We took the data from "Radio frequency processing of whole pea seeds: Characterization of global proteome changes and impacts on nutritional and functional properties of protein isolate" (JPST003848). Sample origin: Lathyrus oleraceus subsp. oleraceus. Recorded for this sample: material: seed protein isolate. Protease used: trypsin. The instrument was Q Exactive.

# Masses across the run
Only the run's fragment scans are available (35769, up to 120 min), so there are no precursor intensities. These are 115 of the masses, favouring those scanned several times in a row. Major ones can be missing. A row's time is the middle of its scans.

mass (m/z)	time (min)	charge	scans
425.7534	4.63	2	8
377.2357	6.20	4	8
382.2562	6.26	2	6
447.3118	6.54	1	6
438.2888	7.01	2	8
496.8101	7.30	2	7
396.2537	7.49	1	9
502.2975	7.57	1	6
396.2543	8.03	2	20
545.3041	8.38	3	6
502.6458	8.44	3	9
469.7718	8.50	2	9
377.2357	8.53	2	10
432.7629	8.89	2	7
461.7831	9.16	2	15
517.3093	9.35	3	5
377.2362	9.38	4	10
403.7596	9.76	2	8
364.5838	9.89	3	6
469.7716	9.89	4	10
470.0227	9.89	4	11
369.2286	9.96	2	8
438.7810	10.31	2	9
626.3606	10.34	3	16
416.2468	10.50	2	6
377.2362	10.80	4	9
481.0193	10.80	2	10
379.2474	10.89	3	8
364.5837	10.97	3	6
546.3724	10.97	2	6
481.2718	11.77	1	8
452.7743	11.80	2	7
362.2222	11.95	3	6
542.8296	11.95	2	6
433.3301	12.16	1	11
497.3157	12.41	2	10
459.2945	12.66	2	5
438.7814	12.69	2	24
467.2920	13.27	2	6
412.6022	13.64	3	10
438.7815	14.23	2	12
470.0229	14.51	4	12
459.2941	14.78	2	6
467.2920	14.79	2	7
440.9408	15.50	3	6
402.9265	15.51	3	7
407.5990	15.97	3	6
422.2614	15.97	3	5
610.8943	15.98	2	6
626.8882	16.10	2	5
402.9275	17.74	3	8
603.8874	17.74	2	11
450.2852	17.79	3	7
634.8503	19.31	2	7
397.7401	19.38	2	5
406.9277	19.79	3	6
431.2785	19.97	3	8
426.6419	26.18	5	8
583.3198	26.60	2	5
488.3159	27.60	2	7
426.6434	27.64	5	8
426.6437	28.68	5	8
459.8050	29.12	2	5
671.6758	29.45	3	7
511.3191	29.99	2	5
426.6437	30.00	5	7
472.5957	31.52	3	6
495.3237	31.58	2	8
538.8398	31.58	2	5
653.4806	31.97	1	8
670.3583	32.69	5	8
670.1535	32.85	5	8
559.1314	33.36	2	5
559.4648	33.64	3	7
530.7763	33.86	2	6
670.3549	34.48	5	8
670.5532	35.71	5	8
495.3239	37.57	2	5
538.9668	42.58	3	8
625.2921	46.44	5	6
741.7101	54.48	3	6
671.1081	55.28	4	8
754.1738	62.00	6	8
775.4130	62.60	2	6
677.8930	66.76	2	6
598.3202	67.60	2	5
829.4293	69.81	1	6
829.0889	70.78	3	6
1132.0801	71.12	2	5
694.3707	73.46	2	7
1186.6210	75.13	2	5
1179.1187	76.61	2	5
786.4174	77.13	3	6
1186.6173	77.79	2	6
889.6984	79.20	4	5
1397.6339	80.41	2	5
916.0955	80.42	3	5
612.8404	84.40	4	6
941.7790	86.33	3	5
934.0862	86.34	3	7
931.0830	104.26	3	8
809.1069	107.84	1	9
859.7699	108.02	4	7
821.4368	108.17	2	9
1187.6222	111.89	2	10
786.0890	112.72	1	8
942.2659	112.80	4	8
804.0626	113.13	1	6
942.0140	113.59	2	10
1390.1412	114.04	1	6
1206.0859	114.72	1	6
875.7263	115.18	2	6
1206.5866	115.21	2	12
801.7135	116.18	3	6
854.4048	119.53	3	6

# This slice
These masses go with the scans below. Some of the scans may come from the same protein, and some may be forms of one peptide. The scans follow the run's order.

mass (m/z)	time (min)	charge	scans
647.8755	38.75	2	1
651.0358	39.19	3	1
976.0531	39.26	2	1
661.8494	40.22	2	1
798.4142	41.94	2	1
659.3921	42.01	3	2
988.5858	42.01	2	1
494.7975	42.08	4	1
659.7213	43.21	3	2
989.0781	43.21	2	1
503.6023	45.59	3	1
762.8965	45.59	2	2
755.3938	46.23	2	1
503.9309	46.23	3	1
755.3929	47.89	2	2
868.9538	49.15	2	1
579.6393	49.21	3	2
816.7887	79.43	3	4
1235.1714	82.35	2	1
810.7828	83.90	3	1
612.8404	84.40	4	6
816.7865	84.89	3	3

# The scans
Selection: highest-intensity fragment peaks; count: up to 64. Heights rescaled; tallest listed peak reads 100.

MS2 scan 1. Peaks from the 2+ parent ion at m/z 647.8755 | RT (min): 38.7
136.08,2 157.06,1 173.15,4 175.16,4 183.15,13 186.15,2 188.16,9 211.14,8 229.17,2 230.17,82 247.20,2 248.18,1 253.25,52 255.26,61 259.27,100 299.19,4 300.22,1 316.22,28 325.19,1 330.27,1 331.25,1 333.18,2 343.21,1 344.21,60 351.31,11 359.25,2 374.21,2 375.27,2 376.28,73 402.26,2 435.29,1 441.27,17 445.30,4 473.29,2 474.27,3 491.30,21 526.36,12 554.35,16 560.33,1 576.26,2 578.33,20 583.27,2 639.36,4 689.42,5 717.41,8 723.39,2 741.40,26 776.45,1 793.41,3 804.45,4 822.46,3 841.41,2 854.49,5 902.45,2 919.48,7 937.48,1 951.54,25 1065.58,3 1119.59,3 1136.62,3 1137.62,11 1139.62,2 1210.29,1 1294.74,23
Fragment matches:
- 376.28: y1 +K[TMT6plex]
- 491.30: y2 +N[Deamidated]
- 578.33: y3 +S
- 741.40: y4 +Y
- 854.49: y5 +I
- 951.54: y6 +P
- 344.21: b1 +[TMT6plex]-N
- 441.27: b2 +P
- 554.35: b3 +I
- 717.41: b4 +Y
- 804.45: b5 +S
- 919.48: b6 +N[Deamidated]
- 359.25: y1-17
- 473.29: y2-18
- 474.27: y2-17
- 560.33: y3-18
- 723.39: y4-18
- 902.45: b6-17
- 316.22: a1
- 526.36: a3
- 689.42: a4
- 776.45: a5
- 639.36: parent-17^2
- 1294.74: parent
- 183.15: int. PI-28
- 211.14: int. PI
- 374.21: int. PIY
- 576.26: int. PIYSN[Deamidated]
- 136.08: immonium Y
- 230.17: tag ion
Best candidate: [TMT6plex]-NPIYSN[Deamidated]K[TMT6plex] (99%)
Protein: Vicilin 47k (vc-2, D3VNE0)

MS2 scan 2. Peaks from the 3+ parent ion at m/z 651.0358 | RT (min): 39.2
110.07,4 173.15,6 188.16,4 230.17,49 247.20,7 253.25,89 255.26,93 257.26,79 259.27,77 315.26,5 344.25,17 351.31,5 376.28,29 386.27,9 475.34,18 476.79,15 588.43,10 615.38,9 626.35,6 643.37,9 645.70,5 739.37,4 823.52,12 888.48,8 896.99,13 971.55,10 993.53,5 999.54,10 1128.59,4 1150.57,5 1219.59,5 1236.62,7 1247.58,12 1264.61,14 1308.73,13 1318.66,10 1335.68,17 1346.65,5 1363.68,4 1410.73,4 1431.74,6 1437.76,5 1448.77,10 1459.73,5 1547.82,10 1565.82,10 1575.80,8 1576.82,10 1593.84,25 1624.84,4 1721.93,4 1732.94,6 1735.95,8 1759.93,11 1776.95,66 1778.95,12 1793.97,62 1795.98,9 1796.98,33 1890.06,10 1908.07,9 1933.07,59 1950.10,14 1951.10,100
Fragment matches:
- 376.28: y1 +K[TMT6plex]
- 475.34: y2 +V
- 588.43: y3 +I
- 344.25: y4^2 +V
- 476.79: y6^2 +E[Cation:Na]N
- 1308.73: y9 +INE
- 1437.76: y10 +E
- 386.27: b1 +[TMT6plex]-R
- 643.37: b3 +QE
- 999.54: b6 +INE
- 1150.57: b7 +E[Cation:Na]
- 1264.61: b8 +N
- 1363.68: b9 +V
- 1547.82: y11-18
- 626.35: b3-17
- 1247.58: b8-17
- 1346.65: b9-17
- 1459.73: b10-17
- 615.38: a3
- 971.55: a6
- 1236.62: a8
- 1335.68: a9
- 1951.10: parent
- 230.17: tag ion
Best candidate: [TMT6plex]-RQEINEENVIVK[TMT6plex] plus a sodium ion in place of a proton (+21.982 Da), site not determined (90%)
Protein: Vicilin 47k (vc-2, D3VNE0)

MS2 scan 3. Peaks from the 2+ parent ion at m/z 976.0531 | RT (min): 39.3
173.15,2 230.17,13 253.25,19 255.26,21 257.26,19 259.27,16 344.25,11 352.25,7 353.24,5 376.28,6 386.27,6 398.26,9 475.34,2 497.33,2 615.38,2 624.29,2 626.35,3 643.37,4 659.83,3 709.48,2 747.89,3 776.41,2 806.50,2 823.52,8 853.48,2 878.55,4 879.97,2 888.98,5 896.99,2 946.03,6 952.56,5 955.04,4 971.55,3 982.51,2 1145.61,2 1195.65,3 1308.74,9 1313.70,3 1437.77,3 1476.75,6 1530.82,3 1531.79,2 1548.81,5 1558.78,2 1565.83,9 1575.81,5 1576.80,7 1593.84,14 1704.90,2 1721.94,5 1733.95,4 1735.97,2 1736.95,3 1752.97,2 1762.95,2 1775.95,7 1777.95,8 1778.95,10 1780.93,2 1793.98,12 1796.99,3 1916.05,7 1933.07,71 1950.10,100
Same neutral mass and time as scan 2, whose b3, y2, y4^2, y9 and y10 are here too. So it is probably the same peptide, though this scan can't settle it alone.
Fragment matches: no ion series assigned
Best candidate: unassigned

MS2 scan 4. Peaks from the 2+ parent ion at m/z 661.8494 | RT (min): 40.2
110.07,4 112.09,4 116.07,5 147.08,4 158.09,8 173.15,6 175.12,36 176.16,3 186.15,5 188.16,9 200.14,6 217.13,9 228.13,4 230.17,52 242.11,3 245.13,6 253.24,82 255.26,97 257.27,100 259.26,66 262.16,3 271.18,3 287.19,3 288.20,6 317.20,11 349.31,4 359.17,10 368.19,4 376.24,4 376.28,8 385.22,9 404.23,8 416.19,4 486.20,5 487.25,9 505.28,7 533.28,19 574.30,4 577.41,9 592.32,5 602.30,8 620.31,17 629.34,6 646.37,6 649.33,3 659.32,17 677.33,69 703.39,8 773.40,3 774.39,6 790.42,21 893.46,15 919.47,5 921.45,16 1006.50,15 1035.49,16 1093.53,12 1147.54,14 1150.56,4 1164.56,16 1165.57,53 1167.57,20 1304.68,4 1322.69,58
Fragment matches:
- 175.12: y1 +R
- 288.20: y2 +L
- 646.37: y5 +PFN
- 703.39: y6 +G
- 790.42: y7 +S
- 919.47: y8 +E
- 1006.50: y9 +S
- 317.20: b1 +[TMT6plex]-S
- 404.23: b2 +S
- 533.28: b3 +E
- 620.31: b4 +S
- 677.33: b5 +G
- 774.39: b6 +P
- 921.45: b7 +F
- 1035.49: b8 +N
- 158.09: y1-17
- 271.18: y2-17
- 385.22: y3-17
- 629.34: y5-17
- 773.40: y7-17
- 602.30: b4-18
- 659.32: b5-18
- 376.24: a2
- 505.28: a3
- 592.32: a4
- 649.33: a5
- 893.46: a7
- 1322.69: parent
- 242.11: int. SGP
- 359.17: int. PFN
- 416.19: int. GPFN
- 112.09: immonium R-17
- 230.17: tag ion
Best candidate: [TMT6plex]-SSESGPFNLR (99%)
Protein: Vicilin 47k (vc-2, D3VNE0)

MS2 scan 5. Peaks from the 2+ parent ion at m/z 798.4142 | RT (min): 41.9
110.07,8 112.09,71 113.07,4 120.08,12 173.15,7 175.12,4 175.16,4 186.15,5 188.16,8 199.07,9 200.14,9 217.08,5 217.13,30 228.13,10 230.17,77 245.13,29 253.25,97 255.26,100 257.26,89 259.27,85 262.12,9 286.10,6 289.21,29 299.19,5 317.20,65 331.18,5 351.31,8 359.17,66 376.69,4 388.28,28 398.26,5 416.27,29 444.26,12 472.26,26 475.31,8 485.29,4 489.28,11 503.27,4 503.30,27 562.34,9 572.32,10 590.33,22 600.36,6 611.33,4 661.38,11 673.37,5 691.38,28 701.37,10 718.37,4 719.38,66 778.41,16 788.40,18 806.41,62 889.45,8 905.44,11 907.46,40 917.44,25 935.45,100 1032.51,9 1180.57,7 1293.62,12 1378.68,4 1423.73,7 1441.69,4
Fragment matches:
- 489.28: y4
- 317.20: b1 +[TMT6plex]-S
- 416.27: b2 +V
- 503.30: b3 +S
- 590.33: b4 +S
- 719.38: b5 +E
- 806.41: b6 +S
- 472.26: y4-17
- 398.26: b2-18
- 485.29: b3-18
- 572.32: b4-18
- 701.37: b5-18
- 788.40: b6-18
- 289.21: a1
- 388.28: a2
- 475.31: a3
- 562.34: a4
- 691.38: a5
- 778.41: a6
- 359.17: int. PFN
- 112.09: immonium R-17
- 120.08: immonium F
- 230.17: tag ion
Best candidate: [TMT6plex]-SVSSESGPFNLRS (99%)
Protein: Vicilin 47k (vc-2, D3VNE0)

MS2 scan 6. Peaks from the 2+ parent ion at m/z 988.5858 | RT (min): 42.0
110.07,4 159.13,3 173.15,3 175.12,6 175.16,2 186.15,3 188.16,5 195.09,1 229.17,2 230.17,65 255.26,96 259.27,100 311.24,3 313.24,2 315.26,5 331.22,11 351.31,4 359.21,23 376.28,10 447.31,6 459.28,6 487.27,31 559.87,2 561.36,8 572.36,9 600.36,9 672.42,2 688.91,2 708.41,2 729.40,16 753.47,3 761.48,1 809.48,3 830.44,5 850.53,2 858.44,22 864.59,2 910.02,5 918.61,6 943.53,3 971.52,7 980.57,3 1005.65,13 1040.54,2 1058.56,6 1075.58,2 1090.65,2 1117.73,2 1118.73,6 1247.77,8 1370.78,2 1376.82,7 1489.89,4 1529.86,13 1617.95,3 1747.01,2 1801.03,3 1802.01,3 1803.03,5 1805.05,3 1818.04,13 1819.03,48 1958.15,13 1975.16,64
Fragment matches:
- 376.28: y1 +K[TMT6plex]
- 447.31: y2 +A
- 561.36: y3 +N
- 918.61: y4 +K[TMT6plex]
- 1005.65: y5 +S
- 1118.73: y6 +L
- 559.87: y6^2
- 1247.77: y7 +E
- 1376.82: y8 +E
- 688.91: y8^2
- 1489.89: y9 +I
- 1617.95: y10 +Q
- 809.48: y10^2
- 359.21: b1 +[TMT6plex]-E
- 487.27: b2 +Q
- 600.36: b3 +I
- 729.40: b4 +E
- 858.44: b5 +E
- 971.52: b6 +L
- 1058.56: b7 +S
- 708.41: b8^2 +K[TMT6plex]
- 1529.86: b9 +N
- 1040.54: b7-18
- 331.22: a1
- 459.28: a2
- 572.36: a3
- 830.44: a5
- 943.53: a6
- 672.42: int. LSK[TMT6plex]N
- 230.17: tag ion
Best candidate: [TMT6plex]-EQIEELSK[TMT6plex]NAK[TMT6plex] (99%)
Protein: Vicilin 47k (vc-2, D3VNE0)

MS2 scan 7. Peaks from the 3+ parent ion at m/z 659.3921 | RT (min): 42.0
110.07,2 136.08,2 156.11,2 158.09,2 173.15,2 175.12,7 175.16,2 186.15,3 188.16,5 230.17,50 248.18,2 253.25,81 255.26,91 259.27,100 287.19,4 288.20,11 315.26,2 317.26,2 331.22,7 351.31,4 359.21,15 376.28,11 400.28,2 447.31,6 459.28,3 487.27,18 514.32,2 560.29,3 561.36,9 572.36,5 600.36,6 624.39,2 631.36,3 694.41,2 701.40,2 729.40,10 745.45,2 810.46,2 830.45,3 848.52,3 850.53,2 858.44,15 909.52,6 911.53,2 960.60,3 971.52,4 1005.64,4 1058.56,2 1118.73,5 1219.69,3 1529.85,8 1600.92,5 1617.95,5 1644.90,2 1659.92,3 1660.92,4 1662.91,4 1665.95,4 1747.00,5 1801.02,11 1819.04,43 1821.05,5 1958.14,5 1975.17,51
The same neutral mass as scan 6, in a different charge state and at about the same time. The peaks in common include scan 6's b7, b9, y1, y2, y3, y5, y6 and y10.
Fragment matches:
- 376.28: y1 +K[TMT6plex]
- 447.31: y2 +A
- 561.36: y3 +N
- 1005.64: y5 +SK[TMT6plex]
- 1118.73: y6 +L
- 624.39: y7^2 +E
- 745.45: y9^2 +IE
- 1617.95: y10 +Q
- 359.21: b1 +[TMT6plex]-E
- 487.27: b2 +Q
- 600.36: b3 +I
- 729.40: b4 +E
- 858.44: b5 +E
- 971.52: b6 +L
- 1058.56: b7 +S
- 1529.85: b9 +K[TMT6plex]N
- 331.22: a1
- 459.28: a2
- 572.36: a3
- 701.40: a4
- 830.45: a5
- 230.17: tag ion
Best candidate: [TMT6plex]-EQIEELSK[TMT6plex]NAK[TMT6plex] (99%)
Protein: Vicilin 47k (vc-2, D3VNE0)

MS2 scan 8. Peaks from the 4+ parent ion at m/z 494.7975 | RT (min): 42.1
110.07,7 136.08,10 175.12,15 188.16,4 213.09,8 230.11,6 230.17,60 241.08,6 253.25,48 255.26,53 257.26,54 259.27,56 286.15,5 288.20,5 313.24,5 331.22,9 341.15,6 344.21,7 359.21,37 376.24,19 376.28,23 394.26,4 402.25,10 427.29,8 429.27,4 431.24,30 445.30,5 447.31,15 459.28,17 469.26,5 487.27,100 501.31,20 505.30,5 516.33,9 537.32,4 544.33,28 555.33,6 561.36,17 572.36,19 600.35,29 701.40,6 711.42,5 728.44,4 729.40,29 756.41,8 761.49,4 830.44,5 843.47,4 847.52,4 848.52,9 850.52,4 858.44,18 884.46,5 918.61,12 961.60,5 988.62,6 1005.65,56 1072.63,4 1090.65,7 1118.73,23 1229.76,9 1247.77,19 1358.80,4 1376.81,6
Same neutral mass as scan 6, at another charge and at about the same time. The peaks in common include that scan's y1, y2, y3, y4, y5, y6, y7 and y8.
Fragment matches:
- 376.28: y1 +K[TMT6plex]
- 447.31: y2 +A
- 561.36: y3 +N
- 918.61: y4 +K[TMT6plex]
- 1005.65: y5 +S
- 1118.73: y6 +L
- 1247.77: y7 +E
- 1376.81: y8 +E
- 359.21: b1 +[TMT6plex]-E
- 487.27: b2 +Q
- 600.35: b3 +I
- 729.40: b4 +E
- 858.44: b5 +E
- 544.33: y3-17
- 988.62: y5-17
- 1229.76: y7-18
- 1358.80: y8-18
- 469.26: b2-18
- 331.22: a1
- 459.28: a2
- 572.36: a3
- 701.40: a4
- 830.44: a5
- 427.29: int. SK[TMT6plex]-18
- 445.30: int. SK[TMT6plex]
- 230.17: tag ion
Best candidate: [TMT6plex]-EQIEELSK[TMT6plex]NAK[TMT6plex] (99%)
Protein: Vicilin 47k (vc-2, D3VNE0)

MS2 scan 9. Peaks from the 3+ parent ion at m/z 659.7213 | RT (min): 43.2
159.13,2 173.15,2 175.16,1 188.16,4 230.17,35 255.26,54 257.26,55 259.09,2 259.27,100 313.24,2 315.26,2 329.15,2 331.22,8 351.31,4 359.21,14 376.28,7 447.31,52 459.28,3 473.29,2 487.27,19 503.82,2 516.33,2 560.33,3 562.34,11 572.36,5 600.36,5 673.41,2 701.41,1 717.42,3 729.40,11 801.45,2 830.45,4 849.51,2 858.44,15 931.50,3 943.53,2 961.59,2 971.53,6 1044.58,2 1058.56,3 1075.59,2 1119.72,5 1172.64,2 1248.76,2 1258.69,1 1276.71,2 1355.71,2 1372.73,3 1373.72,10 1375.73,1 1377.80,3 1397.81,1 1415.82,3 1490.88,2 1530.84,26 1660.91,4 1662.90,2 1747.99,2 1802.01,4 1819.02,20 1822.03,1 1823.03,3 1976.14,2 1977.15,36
Relative to scan 8, this peptide measures about 0.98 Da heavier. The peaks in common include that scan's b1, b2, b3, b4, b5, y1 and y2. Shifted by that mass: that scan's y3 to 562.34, y6 to 1119.72, y7 to 1248.76, y8 to 1377.80.
Fragment matches:
- 376.28: y1 +K[TMT6plex]
- 447.31: y2 +A
- 562.34: y3 +N[Deamidated]
- 503.82: y5^2 +SK[TMT6plex]
- 1119.72: y6 +L
- 1248.76: y7 +E
- 1377.80: y8 +E
- 1490.88: y9 +I
- 359.21: b1 +[TMT6plex]-E
- 487.27: b2 +Q
- 600.36: b3 +I
- 729.40: b4 +E
- 858.44: b5 +E
- 971.53: b6 +L
- 1058.56: b7 +S
- 1415.82: b8 +K[TMT6plex]
- 1530.84: b9 +N[Deamidated]
- 801.45: b10^2 +A
- 1397.81: b8-18
- 331.22: a1
- 459.28: a2
- 572.36: a3
- 701.41: a4
- 830.45: a5
- 943.53: a6
- 1977.15: parent
- 560.33: int. SK[TMT6plex]N[Deamidated]
- 673.41: int. LSK[TMT6plex]N[Deamidated]
- 230.17: tag ion
Best candidate: [TMT6plex]-EQIEELSK[TMT6plex]N[Deamidated]AK[TMT6plex] (99%)
Protein: Vicilin 47k (vc-2, D3VNE0)

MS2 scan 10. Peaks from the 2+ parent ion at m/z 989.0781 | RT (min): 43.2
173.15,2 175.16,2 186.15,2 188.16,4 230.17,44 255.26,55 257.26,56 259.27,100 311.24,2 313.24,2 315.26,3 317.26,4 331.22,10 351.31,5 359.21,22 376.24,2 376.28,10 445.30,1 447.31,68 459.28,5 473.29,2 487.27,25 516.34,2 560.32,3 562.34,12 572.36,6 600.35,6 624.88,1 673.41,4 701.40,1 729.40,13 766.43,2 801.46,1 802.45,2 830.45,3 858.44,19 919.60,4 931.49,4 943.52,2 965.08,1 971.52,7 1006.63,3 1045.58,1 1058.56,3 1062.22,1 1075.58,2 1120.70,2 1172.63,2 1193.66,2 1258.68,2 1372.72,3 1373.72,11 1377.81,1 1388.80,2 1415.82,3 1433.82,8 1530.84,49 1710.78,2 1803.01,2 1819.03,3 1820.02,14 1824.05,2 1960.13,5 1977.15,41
Same neutral mass as scan 9, in a different charge state and at about the same time. Shared peaks include scan 9's b5, b6, b7, b8, b9, y1, y2 and y3.
Fragment matches:
- 376.28: y1 +K[TMT6plex]
- 447.31: y2 +A
- 562.34: y3 +N[Deamidated]
- 919.60: y4 +K[TMT6plex]
- 1006.63: y5 +S
- 624.88: y7^2 +EL
- 359.21: b1 +[TMT6plex]-E
- 487.27: b2 +Q
- 600.35: b3 +I
- 729.40: b4 +E
- 858.44: b5 +E
- 971.52: b6 +L
- 1058.56: b7 +S
- 1415.82: b8 +K[TMT6plex]
- 1530.84: b9 +N[Deamidated]
- 801.46: y10-17^2
- 331.22: a1
- 459.28: a2
- 572.36: a3
- 701.40: a4
- 830.45: a5
- 943.52: a6
- 1977.15: parent
- 560.32: int. SK[TMT6plex]N[Deamidated]
- 673.41: int. LSK[TMT6plex]N[Deamidated]
- 230.17: tag ion
Best candidate: [TMT6plex]-EQIEELSK[TMT6plex]N[Deamidated]AK[TMT6plex] (99%)
Protein: Vicilin 47k (vc-2, D3VNE0)

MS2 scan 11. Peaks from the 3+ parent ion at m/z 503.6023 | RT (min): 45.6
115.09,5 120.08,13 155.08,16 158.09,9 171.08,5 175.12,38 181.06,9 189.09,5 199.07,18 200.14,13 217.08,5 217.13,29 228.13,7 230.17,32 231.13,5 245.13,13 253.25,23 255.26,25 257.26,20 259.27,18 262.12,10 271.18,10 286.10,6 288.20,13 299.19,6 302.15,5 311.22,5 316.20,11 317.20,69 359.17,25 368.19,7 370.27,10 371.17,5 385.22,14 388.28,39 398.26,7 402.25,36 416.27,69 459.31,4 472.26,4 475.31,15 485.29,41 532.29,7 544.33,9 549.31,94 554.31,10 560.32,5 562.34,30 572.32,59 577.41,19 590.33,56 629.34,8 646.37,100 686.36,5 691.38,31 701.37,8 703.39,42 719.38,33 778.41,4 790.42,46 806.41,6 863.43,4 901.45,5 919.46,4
Compared with scan 5, this peptide measures about 87.03 Da lighter. Recurring here: that scan's b1, b2, b4, b5 and b6. Moved by the same mass: scan 5's y4 to 402.25 (y3 here).
Fragment matches:
- 175.12: y1 +R
- 288.20: y2 +L
- 402.25: y3 +N
- 549.31: y4 +F
- 646.37: y5 +P
- 703.39: y6 +G
- 790.42: y7 +S
- 919.46: y8 +E
- 317.20: b1 +[TMT6plex]-S
- 416.27: b2 +V
- 590.33: b4 +SS
- 719.38: b5 +E
- 806.41: b6 +S
- 863.43: b7 +G
- 158.09: y1-17
- 271.18: y2-17
- 385.22: y3-17
- 532.29: y4-17
- 629.34: y5-17
- 686.36: y6-17
- 901.45: y8-18
- 398.26: b2-18
- 485.29: b3-18
- 572.32: b4-18
- 701.37: b5-18
- 388.28: a2
- 475.31: a3
- 562.34: a4
- 691.38: a5
- 778.41: a6
- 155.08: int. GP
- 189.09: int. SE-28
- 199.07: int. SE-18
- 200.14: int. NL-28
- 217.08: int. SE
- 217.13: int. PF-28
- 228.13: int. NL
- 245.13: int. PF
- 262.12: int. FN
- 302.15: int. GPF
- 359.17: int. PFN
- 472.26: int. PFNL
- 120.08: immonium F
- 230.17: tag ion
Best candidate: [TMT6plex]-SVSSESGPFNLR (99%)
Protein: Vicilin 47k (vc-2, D3VNE0)

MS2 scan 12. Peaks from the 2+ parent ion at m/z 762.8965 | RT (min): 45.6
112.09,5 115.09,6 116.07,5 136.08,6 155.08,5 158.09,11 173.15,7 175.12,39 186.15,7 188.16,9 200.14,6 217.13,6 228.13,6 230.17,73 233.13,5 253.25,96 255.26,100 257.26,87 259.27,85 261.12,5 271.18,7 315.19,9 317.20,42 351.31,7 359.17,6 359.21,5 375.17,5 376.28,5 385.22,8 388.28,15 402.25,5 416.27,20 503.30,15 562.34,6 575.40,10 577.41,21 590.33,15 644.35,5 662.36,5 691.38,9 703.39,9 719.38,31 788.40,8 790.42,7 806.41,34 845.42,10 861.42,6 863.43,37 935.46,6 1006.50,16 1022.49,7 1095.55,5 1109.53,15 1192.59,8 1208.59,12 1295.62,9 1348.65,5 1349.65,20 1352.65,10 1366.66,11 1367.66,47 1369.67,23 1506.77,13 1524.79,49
Against scan 11, the neutral mass is about 15.99 Da heavier. Recurring here: that scan's b1, b2, b4, b5, b6, b7, y1 and y3. Moved by the same mass: scan 11's y5 to 662.36, y8 to 935.46.
Fragment matches:
- 175.12: y1 +R
- 402.25: y3 +NL
- 662.36: y5 +P[Oxidation]F
- 935.46: y8 +ESG
- 1022.49: y9 +S
- 1109.53: y10 +S
- 1208.59: y11 +V
- 317.20: b1 +[TMT6plex]-S
- 416.27: b2 +V
- 503.30: b3 +S
- 590.33: b4 +S
- 719.38: b5 +E
- 806.41: b6 +S
- 863.43: b7 +G
- 158.09: y1-17
- 271.18: y2-17
- 385.22: y3-17
- 788.40: b6-18
- 845.42: b7-18
- 388.28: a2
- 562.34: a4
- 691.38: a5
- 1524.79: parent
- 375.17: int. P[Oxidation]FN
- 112.09: immonium R-17
- 230.17: tag ion
Best candidate: [TMT6plex]-SVSSESGP[Oxidation]FNLR (75%) / other (25%)
Protein: Vicilin 47k (vc-2, D3VNE0), if the peptide is right

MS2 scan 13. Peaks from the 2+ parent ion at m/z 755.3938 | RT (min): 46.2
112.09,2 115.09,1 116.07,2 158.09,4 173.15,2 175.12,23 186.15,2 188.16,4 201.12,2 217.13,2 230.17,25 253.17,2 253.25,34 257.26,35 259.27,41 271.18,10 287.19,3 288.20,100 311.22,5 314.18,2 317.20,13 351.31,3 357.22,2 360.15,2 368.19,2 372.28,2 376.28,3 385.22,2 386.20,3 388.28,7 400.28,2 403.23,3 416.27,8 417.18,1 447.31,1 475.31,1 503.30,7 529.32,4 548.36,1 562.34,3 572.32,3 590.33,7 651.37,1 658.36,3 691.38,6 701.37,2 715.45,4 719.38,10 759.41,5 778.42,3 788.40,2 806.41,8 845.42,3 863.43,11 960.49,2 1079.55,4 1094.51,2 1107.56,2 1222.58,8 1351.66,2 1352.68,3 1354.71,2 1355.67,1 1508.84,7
Compared with scan 11, the neutral mass is about 0.99 Da heavier. The peaks in common include that scan's b1, b2, b4, b5, b6, b7, y1 and y2. Moved by the same mass: that scan's y3 to 403.23.
Fragment matches:
- 175.12: y1 +R
- 288.20: y2 +L
- 403.23: y3 +N[Deamidated]
- 1094.51: y10
- 317.20: b1 +[TMT6plex]-S
- 416.27: b2 +V
- 503.30: b3 +S
- 590.33: b4 +S
- 719.38: b5 +E
- 806.41: b6 +S
- 863.43: b7 +G
- 960.49: b8 +P
- 1107.56: b9 +F
- 1222.58: b10 +N[Deamidated]
- 158.09: y1-17
- 271.18: y2-17
- 385.22: y3-18
- 386.20: y3-17
- 572.32: b4-18
- 701.37: b5-18
- 788.40: b6-18
- 845.42: b7-18
- 388.28: a2
- 475.31: a3
- 562.34: a4
- 691.38: a5
- 778.42: a6
- 1079.55: a9
- 360.15: int. PFN[Deamidated]
- 417.18: int. GPFN[Deamidated]
- 112.09: immonium R-17
- 230.17: tag ion
Best candidate: [TMT6plex]-SVSSESGPFN[Deamidated]LR (99%)
Protein: Vicilin 47k (vc-2, D3VNE0)

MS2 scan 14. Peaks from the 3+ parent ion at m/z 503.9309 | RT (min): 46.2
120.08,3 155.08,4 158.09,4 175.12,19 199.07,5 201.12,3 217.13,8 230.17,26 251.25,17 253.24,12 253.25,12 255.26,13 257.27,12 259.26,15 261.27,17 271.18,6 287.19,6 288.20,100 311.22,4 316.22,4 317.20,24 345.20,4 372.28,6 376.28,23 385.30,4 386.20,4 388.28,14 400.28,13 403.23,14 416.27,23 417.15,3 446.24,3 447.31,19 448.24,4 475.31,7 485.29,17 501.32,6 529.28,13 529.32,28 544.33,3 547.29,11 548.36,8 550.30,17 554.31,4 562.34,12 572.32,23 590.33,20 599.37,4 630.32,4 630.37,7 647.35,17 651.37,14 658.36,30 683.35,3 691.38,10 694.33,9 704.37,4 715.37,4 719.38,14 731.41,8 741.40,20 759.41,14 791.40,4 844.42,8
The same neutral mass as scan 13, at another charge and at about the same time. The peaks in common include that scan's b1, b2, b4, b5, y1, y2 and y3.
Fragment matches:
- 175.12: y1 +R
- 288.20: y2 +L
- 403.23: y3 +N[Deamidated]
- 550.30: y4 +F
- 647.35: y5 +P
- 704.37: y6 +G
- 791.40: y7 +S
- 317.20: b1 +[TMT6plex]-S
- 416.27: b2 +V
- 590.33: b4 +SS
- 719.38: b5 +E
- 158.09: y1-17
- 271.18: y2-17
- 386.20: y3-17
- 630.32: y5-17
- 485.29: b3-18
- 572.32: b4-18
- 388.28: a2
- 475.31: a3
- 562.34: a4
- 691.38: a5
- 155.08: int. GP
- 120.08: immonium F
- 230.17: tag ion
Best candidate: [TMT6plex]-SVSSESGPFN[Deamidated]LR (99%)
Protein: Vicilin 47k (vc-2, D3VNE0)

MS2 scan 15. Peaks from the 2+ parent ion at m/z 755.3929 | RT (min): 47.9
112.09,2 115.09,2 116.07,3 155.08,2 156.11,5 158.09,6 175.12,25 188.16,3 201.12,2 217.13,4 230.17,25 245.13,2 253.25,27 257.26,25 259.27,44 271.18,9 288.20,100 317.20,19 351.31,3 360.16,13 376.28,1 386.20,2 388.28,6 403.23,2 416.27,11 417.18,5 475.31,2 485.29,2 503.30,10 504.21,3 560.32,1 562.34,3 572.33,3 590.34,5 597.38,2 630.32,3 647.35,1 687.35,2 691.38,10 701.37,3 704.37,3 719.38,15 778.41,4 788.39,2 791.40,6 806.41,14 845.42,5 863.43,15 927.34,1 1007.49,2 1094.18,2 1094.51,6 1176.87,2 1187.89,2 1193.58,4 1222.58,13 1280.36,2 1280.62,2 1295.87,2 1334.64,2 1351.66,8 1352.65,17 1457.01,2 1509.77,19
The same neutral mass as scan 14, in a different charge state, but 2 min later. Recurring here: scan 14's b4, b5, y1, y2, y3, y5, y6 and y7.
Fragment matches:
- 175.12: y1 +R
- 288.20: y2 +L
- 403.23: y3 +N[Deamidated]
- 647.35: y5 +PF
- 704.37: y6 +G
- 791.40: y7 +S
- 1007.49: y9 +SE
- 1094.51: y10 +S
- 1193.58: y11 +V
- 317.20: b1 +[TMT6plex]-S
- 416.27: b2 +V
- 503.30: b3 +S
- 590.34: b4 +S
- 719.38: b5 +E
- 806.41: b6 +S
- 863.43: b7 +G
- 1222.58: b10 +PFN[Deamidated]
- 158.09: y1-17
- 271.18: y2-17
- 386.20: y3-17
- 630.32: y5-17
- 687.35: y6-17
- 485.29: b3-18
- 572.33: b4-18
- 701.37: b5-18
- 788.39: b6-18
- 845.42: b7-18
- 388.28: a2
- 475.31: a3
- 562.34: a4
- 691.38: a5
- 778.41: a6
- 1509.77: parent
- 155.08: int. GP
- 217.13: int. PF-28
- 245.13: int. PF
- 360.16: int. PFN[Deamidated]
- 417.18: int. GPFN[Deamidated]
- 112.09: immonium R-17
- 230.17: tag ion
Best candidate: [TMT6plex]-SVSSESGPFN[Deamidated]LR (99%)
Protein: Vicilin 47k (vc-2, D3VNE0)

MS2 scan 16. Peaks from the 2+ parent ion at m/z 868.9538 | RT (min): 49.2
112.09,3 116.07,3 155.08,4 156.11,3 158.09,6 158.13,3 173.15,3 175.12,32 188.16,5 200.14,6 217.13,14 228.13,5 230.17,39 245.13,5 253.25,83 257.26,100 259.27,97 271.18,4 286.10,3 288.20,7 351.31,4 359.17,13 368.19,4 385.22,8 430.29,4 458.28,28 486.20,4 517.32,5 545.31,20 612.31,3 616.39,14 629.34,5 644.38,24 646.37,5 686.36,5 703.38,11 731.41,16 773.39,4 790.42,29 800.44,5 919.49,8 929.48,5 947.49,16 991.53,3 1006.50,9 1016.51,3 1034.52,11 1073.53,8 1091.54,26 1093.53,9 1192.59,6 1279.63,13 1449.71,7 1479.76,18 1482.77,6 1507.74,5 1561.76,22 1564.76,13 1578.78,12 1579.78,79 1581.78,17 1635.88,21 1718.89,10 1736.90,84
Relative to scan 11, this peptide measures about 228.11 Da heavier. The peaks in common include that scan's y1, y2, y5, y6 and y7. Moved by the same mass: that scan's b1 to 545.31 (b2 here), b2 to 644.38 (b3 here), b5 to 947.49 (b6 here), b6 to 1034.52 (b7 here), b7 to 1091.54 (b8 here).
Fragment matches:
- 175.12: y1 +R
- 288.20: y2 +L
- 646.37: y5 +PFN
- 703.38: y6 +G
- 790.42: y7 +S
- 1006.50: y9 +SE
- 1093.53: y10 +S
- 1192.59: y11 +V
- 1279.63: y12 +S
- 458.28: b1 +[TMT6plex]-K[Succinyl]
- 545.31: b2 +S
- 644.38: b3 +V
- 731.41: b4 +S
- 947.49: b6 +SE
- 1034.52: b7 +S
- 1091.54: b8 +G
- 1449.71: b11 +PFN
- 158.09: y1-17
- 271.18: y2-17
- 385.22: y3-17
- 629.34: y5-17
- 686.36: y6-17
- 773.39: y7-17
- 800.44: b5-18
- 929.48: b6-18
- 1016.51: b7-18
- 1073.53: b8-18
- 430.29: a1
- 517.32: a2
- 616.39: a3
- 919.49: a6
- 1736.90: parent
- 359.17: int. PFN
- 112.09: immonium R-17
- 230.17: tag ion
Best candidate: [TMT6plex]-K[Succinyl]SVSSESGPFNLR (90%)
Protein: Vicilin 47k (vc-2, D3VNE0)

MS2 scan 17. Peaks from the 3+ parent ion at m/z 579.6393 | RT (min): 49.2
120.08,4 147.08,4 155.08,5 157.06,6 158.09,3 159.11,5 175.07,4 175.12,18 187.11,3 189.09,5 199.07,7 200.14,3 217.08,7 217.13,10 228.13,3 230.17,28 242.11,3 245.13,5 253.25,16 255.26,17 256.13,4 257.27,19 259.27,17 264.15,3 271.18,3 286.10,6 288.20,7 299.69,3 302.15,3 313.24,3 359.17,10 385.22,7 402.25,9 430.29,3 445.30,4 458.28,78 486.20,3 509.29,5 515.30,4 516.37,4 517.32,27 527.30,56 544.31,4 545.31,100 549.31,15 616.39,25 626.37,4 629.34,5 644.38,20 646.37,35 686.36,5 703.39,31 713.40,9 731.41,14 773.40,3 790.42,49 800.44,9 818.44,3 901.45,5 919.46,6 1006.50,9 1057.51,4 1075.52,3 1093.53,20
Same neutral mass as scan 16, in a different charge state and at about the same time. Shared peaks include that scan's b4, y1, y2, y5, y6, y7, y9 and y10.
Fragment matches:
- 175.12: y1 +R
- 288.20: y2 +L
- 402.25: y3 +N
- 549.31: y4 +F
- 646.37: y5 +P
- 703.39: y6 +G
- 790.42: y7 +S
- 919.46: y8 +E
- 1006.50: y9 +S
- 1093.53: y10 +S
- 458.28: b1 +[TMT6plex]-K[Succinyl]
- 545.31: b2 +S
- 644.38: b3 +V
- 731.41: b4 +S
- 818.44: b5 +S
- 158.09: y1-17
- 271.18: y2-17
- 385.22: y3-17
- 629.34: y5-17
- 686.36: y6-17
- 773.40: y7-17
- 901.45: y8-18
- 1075.52: y10-18
- 527.30: b2-18
- 264.15: b2-18^2
- 626.37: b3-18
- 713.40: b4-18
- 800.44: b5-18
- 430.29: a1
- 517.32: a2
- 616.39: a3
- 147.08: int. SS-28
- 155.08: int. GP
- 157.06: int. SS-18
- 159.11: int. SV-28
- 175.07: int. SS
- 187.11: int. SV
- 189.09: int. SE-28
- 199.07: int. SE-18
- 200.14: int. NL-28
- 217.08: int. SE
- 217.13: int. PF-28
- 228.13: int. NL
- 242.11: int. SGP
- 245.13: int. PF
- 302.15: int. GPF
- 359.17: int. PFN
- 120.08: immonium F
- 230.17: tag ion
Best candidate: [TMT6plex]-K[Succinyl]SVSSESGPFNLR (90%)
Protein: Vicilin 47k (vc-2, D3VNE0)

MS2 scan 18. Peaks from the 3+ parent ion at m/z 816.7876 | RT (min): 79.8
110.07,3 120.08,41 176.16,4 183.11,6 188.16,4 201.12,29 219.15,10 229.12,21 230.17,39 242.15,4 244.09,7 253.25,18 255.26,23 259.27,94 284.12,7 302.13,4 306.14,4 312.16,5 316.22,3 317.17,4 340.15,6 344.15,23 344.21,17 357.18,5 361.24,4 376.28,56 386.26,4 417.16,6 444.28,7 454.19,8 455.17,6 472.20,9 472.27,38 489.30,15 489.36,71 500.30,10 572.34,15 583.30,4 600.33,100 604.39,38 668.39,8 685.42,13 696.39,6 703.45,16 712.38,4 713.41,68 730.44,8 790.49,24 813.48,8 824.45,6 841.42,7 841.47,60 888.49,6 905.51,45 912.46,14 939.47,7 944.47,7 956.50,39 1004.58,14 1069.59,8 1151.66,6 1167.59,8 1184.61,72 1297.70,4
Fragment matches:
- 376.28: y1 +K[TMT6plex]
- 489.36: y2 +L
- 604.39: y3 +D
- 703.45: y4 +V
- 790.49: y5 +S
- 905.51: y6 +N[Deamidated]
- 1004.58: y7 +V
- 1151.66: y8 +F
- 344.21: b1 +[TMT6plex]-N
- 472.27: b2 +Q
- 600.33: b3 +Q
- 713.41: b4 +L
- 841.47: b5 +Q
- 956.50: b6 +D
- 1069.59: b7 +L
- 1184.61: b8 +D
- 1297.70: b9 +L
- 888.49: y6-17
- 583.30: b3-17
- 696.39: b4-17
- 824.45: b5-17
- 939.47: b6-17
- 1167.59: b8-17
- 316.22: a1
- 444.28: a2
- 572.34: a3
- 685.42: a4
- 813.48: a5
- 201.12: int. DL-28
- 229.12: int. DL
- 242.15: int. QL
- 244.09: int. QD
- 284.12: int. VN[Deamidated]S-18
- 302.13: int. VN[Deamidated]S
- 344.15: int. DLD
- 357.18: int. LQD
- 417.16: int. N[Deamidated]SVD
- 472.20: int. QDLD
- 120.08: immonium F
- 230.17: tag ion
Best candidate: [TMT6plex]-NQQLQDLDLFVN[Deamidated]SVDLK[TMT6plex] (50%) / [TMT6plex]-NQQLQDLDIFVN[Deamidated]SVDIK[TMT6plex] (50%)
The sequence fits with Ile and with Leu.
Protein: Vicilin 47k (vc-2, D3VNE0)

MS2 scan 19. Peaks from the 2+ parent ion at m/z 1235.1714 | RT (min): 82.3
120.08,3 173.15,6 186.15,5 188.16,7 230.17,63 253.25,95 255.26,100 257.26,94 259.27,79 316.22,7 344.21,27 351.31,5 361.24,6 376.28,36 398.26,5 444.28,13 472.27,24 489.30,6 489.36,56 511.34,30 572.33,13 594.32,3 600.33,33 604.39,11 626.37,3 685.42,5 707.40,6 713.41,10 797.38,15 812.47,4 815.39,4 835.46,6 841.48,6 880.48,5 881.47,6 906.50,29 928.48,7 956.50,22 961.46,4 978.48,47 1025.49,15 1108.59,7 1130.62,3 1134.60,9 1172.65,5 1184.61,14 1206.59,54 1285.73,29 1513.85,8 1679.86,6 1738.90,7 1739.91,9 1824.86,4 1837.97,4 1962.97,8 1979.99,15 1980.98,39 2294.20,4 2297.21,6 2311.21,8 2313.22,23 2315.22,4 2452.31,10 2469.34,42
Fragment matches:
- 376.28: y1 +K[TMT6plex]
- 489.36: y2 +L
- 626.37: y3 +D[Cation:Na]
- 812.47: y5 +SV
- 1172.65: y8 +FVN
- 1285.73: y9 +L
- 1513.85: y11 +LD
- 344.21: b1 +[TMT6plex]-N
- 472.27: b2 +Q
- 600.33: b3 +Q
- 713.41: b4 +L
- 841.48: b5 +Q
- 956.50: b6 +D
- 1184.61: b8 +LD
- 1980.98: b15
- 1739.91: y13-17
- 1962.97: b15-18
- 316.22: a1
- 444.28: a2
- 572.33: a3
- 685.42: a4
- 2469.34: parent
- 120.08: immonium F
- 230.17: tag ion
Best candidate: [TMT6plex]-NQQLQDLDLFVNSVDLK[TMT6plex] with a sodium ion in place of a proton (+21.982 Da); the site is not settled (45%) / [TMT6plex]-NQQLQDLDIFVNSVDIK[TMT6plex] plus a sodium ion in place of a proton (+21.982 Da), site not determined (45%)
The sequence fits with Ile and with Leu.
Protein: Vicilin 47k (vc-2, D3VNE0)

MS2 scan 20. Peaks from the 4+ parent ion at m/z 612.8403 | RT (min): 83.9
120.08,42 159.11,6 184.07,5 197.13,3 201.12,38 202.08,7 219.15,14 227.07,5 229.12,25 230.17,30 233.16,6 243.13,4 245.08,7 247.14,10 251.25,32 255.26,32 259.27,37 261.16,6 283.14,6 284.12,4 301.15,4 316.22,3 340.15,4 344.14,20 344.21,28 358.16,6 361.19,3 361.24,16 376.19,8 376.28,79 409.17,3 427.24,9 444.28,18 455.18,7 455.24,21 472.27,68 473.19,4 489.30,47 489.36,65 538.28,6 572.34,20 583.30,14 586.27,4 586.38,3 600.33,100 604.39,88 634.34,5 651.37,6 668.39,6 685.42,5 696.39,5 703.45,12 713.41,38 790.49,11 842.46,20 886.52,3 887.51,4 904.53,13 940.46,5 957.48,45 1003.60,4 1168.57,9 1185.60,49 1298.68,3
Fragment matches:
- 376.28: y1 +K[TMT6plex]
- 489.36: y2 +L
- 604.39: y3 +D
- 703.45: y4 +V
- 790.49: y5 +S
- 904.53: y6 +N
- 1003.60: y7 +V
- 344.21: b1 +[TMT6plex]-N
- 472.27: b2 +Q
- 600.33: b3 +Q
- 713.41: b4 +L
- 842.46: b5 +Q[Deamidated]
- 957.48: b6 +D
- 1185.60: b8 +LD
- 1298.68: b9 +L
- 586.38: y3-18
- 886.52: y6-18
- 887.51: y6-17
- 455.24: b2-17
- 583.30: b3-17
- 696.39: b4-17
- 940.46: b6-17
- 1168.57: b8-17
- 316.22: a1
- 444.28: a2
- 572.34: a3
- 685.42: a4
- 184.07: int. NS-18
- 201.12: int. DL-28
- 202.08: int. NS
- 219.15: int. FV-28
- 229.12: int. DL
- 233.16: int. LF-28
- 243.13: int. LQ[Deamidated]
- 245.08: int. Q[Deamidated]D
- 247.14: int. FV
- 261.16: int. LF
- 283.14: int. VNS-18
- 301.15: int. VNS
- 344.14: int. DLD
- 358.16: int. LQ[Deamidated]D
- 361.19: int. FVN
- 376.19: int. DLF
- 473.19: int. Q[Deamidated]DLD
- 120.08: immonium F
- 230.17: tag ion
Best candidate: [TMT6plex]-NQQLQ[Deamidated]DLDLFVNSVDLK[TMT6plex] (50%) / [TMT6plex]-NQQLQ[Deamidated]DLDIFVNSVDIK[TMT6plex] (50%)
The sequence fits with Ile and with Leu.
Protein: Vicilin 47k (vc-2, D3VNE0)

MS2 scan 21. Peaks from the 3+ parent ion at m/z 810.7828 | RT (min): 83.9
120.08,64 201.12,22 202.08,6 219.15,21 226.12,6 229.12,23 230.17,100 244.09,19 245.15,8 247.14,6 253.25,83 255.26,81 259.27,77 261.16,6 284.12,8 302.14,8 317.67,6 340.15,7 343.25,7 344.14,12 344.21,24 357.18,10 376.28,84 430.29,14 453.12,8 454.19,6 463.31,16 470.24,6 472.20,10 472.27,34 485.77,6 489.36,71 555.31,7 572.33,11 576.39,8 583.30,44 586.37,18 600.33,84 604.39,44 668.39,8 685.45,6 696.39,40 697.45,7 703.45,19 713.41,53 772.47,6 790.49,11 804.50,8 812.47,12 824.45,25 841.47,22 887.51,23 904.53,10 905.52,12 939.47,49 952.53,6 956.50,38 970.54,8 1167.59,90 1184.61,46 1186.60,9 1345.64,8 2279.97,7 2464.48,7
Fragment matches: no ion series assigned
Best candidate: no peptide assigned

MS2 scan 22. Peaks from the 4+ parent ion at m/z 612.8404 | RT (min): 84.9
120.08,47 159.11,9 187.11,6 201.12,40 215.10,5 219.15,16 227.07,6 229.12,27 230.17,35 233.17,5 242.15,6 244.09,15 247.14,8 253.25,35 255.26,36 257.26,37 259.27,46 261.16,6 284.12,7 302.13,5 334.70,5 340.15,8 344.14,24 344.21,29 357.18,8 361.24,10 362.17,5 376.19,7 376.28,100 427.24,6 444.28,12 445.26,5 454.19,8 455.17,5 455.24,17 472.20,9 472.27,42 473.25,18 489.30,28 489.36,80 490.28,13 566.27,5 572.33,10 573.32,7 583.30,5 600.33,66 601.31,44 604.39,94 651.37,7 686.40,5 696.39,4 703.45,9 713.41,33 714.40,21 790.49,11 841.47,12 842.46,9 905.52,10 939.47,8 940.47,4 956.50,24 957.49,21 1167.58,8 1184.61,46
Fragment matches:
- 376.28: y1 +K[TMT6plex]
- 489.36: y2 +L
- 604.39: y3 +D
- 703.45: y4 +V
- 790.49: y5 +S
- 905.52: y6 +N[Deamidated]
- 344.21: b1 +[TMT6plex]-N
- 472.27: b2 +Q
- 600.33: b3 +Q
- 713.41: b4 +L
- 841.47: b5 +Q
- 956.50: b6 +D
- 1184.61: b8 +LD
- 455.24: b2-17
- 583.30: b3-17
- 696.39: b4-17
- 939.47: b6-17
- 1167.58: b8-17
- 444.28: a2
- 572.33: a3
- 159.11: int. SV-28
- 187.11: int. SV
- 201.12: int. DL-28
- 215.10: int. VN[Deamidated]
- 219.15: int. FV-28
- 229.12: int. DL
- 233.17: int. LF-28
- 242.15: int. QL
- 244.09: int. QD
- 247.14: int. FV
- 261.16: int. LF
- 284.12: int. VN[Deamidated]S-18
- 302.13: int. VN[Deamidated]S
- 344.14: int. DLD
- 357.18: int. LQD
- 362.17: int. FVN[Deamidated]
- 376.19: int. DLF
- 472.20: int. QDLD
- 120.08: immonium F
- 230.17: tag ion
Best candidate: [TMT6plex]-NQQLQDLDLFVN[Deamidated]SVDLK[TMT6plex] (50%) / [TMT6plex]-NQQLQDLDIFVN[Deamidated]SVDIK[TMT6plex] (50%)
The sequence fits with Ile and with Leu.
Protein: Vicilin 47k (vc-2, D3VNE0)

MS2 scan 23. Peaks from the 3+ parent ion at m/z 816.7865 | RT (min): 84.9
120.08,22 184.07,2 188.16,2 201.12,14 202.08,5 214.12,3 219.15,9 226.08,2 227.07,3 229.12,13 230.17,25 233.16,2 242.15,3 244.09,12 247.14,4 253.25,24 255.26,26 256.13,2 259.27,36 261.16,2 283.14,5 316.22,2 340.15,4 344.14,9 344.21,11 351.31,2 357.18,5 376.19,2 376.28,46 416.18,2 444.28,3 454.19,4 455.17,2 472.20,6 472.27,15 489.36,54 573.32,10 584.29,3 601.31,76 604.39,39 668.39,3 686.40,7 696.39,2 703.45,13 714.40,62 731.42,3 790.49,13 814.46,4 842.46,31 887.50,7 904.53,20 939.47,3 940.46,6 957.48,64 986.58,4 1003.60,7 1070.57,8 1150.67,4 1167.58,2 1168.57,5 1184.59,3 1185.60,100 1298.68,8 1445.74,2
Fragment matches:
- 376.28: y1 +K[TMT6plex]
- 489.36: y2 +L
- 604.39: y3 +D
- 703.45: y4 +V
- 790.49: y5 +S
- 904.53: y6 +N
- 1003.60: y7 +V
- 1150.67: y8 +F
- 344.21: b1 +[TMT6plex]-N
- 472.27: b2 +Q
- 601.31: b3 +Q[Deamidated]
- 714.40: b4 +L
- 842.46: b5 +Q
- 957.48: b6 +D
- 1070.57: b7 +L
- 1185.60: b8 +D
- 1298.68: b9 +L
- 1445.74: b10 +F
- 887.50: y6-17
- 986.58: y7-17
- 584.29: b3-17
- 696.39: b4-18
- 939.47: b6-18
- 940.46: b6-17
- 1167.58: b8-18
- 1168.57: b8-17
- 316.22: a1
- 444.28: a2
- 573.32: a3
- 686.40: a4
- 814.46: a5
- 184.07: int. NS-18
- 201.12: int. DL-28
- 202.08: int. NS
- 214.12: int. VN
- 219.15: int. FV-28
- 229.12: int. DL
- 233.16: int. LF-28
- 242.15: int. LQ
- 244.09: int. QD
- 247.14: int. FV
- 261.16: int. LF
- 344.14: int. DLD
- 357.18: int. LQD
- 376.19: int. DLF
- 416.18: int. NSVD
- 472.20: int. QDLD
- 120.08: immonium F
- 230.17: tag ion
Best candidate: [TMT6plex]-NQQ[Deamidated]LQDLDLFVNSVDLK[TMT6plex] (50%) / [TMT6plex]-NQQ[Deamidated]LQDLDIFVNSVDIK[TMT6plex] (50%)
The sequence fits with Ile and with Leu.
Protein: Vicilin 47k (vc-2, D3VNE0)

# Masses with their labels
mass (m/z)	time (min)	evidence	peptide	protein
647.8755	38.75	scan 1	[TMT6plex]-NPIYSN[Deamidated]K[TMT6plex]	vc-2
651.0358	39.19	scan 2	[TMT6plex]-RQEINEENVIVK[TMT6plex] + a sodium ion in place of a proton (+21.982 Da) (site open)	vc-2
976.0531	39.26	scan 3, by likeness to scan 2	[TMT6plex]-RQEINEENVIVK[TMT6plex] with a sodium ion in place of a proton (+21.982 Da); the site is not settled	vc-2
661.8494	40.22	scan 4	[TMT6plex]-SSESGPFNLR	vc-2
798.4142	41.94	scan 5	[TMT6plex]-SVSSESGPFNLRS	vc-2
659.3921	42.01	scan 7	[TMT6plex]-EQIEELSK[TMT6plex]NAK[TMT6plex]	vc-2
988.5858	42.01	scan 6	[TMT6plex]-EQIEELSK[TMT6plex]NAK[TMT6plex]	vc-2
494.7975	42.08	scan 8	[TMT6plex]-EQIEELSK[TMT6plex]NAK[TMT6plex]	vc-2
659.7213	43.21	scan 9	[TMT6plex]-EQIEELSK[TMT6plex]N[Deamidated]AK[TMT6plex]	vc-2
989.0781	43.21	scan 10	[TMT6plex]-EQIEELSK[TMT6plex]N[Deamidated]AK[TMT6plex]	vc-2
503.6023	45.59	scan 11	[TMT6plex]-SVSSESGPFNLR	vc-2
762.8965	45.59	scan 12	[TMT6plex]-SVSSESGP[Oxidation]FNLR (uncertain)	vc-2, if the peptide is right
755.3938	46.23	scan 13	[TMT6plex]-SVSSESGPFN[Deamidated]LR	vc-2
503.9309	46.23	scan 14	[TMT6plex]-SVSSESGPFN[Deamidated]LR	vc-2
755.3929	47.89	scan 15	[TMT6plex]-SVSSESGPFN[Deamidated]LR	vc-2
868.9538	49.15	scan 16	[TMT6plex]-K[Succinyl]SVSSESGPFNLR	vc-2
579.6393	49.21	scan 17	[TMT6plex]-K[Succinyl]SVSSESGPFNLR	vc-2
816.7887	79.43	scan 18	[TMT6plex]-NQQLQDLDLFVN[Deamidated]SVDLK[TMT6plex] (I or L uncertain)	vc-2
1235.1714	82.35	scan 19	[TMT6plex]-NQQLQDLDLFVNSVDLK[TMT6plex], carrying a sodium ion in place of a proton (+21.982 Da) at an undetermined site (I or L uncertain)	vc-2
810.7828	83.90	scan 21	unknown	-
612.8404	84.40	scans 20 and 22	[TMT6plex]-NQQLQ[Deamidated]DLDLFVNSVDLK[TMT6plex] (I or L uncertain)	vc-2
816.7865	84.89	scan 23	[TMT6plex]-NQQ[Deamidated]LQDLDLFVNSVDLK[TMT6plex] (I or L uncertain)	vc-2

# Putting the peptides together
- Scans 1, 2, 4, 5, 6, 7, 8, 9, 10, 11, 13, 14, 15, 16, 17, 18, 19, 20, 22 and 23: 8 peptides of Vicilin 47k (vc-2, D3VNE0). These scans cover residues 214-225, 229-239, 244-257, 259-265 and 277-293 of its 441 residues. Scan 12 may belong here too.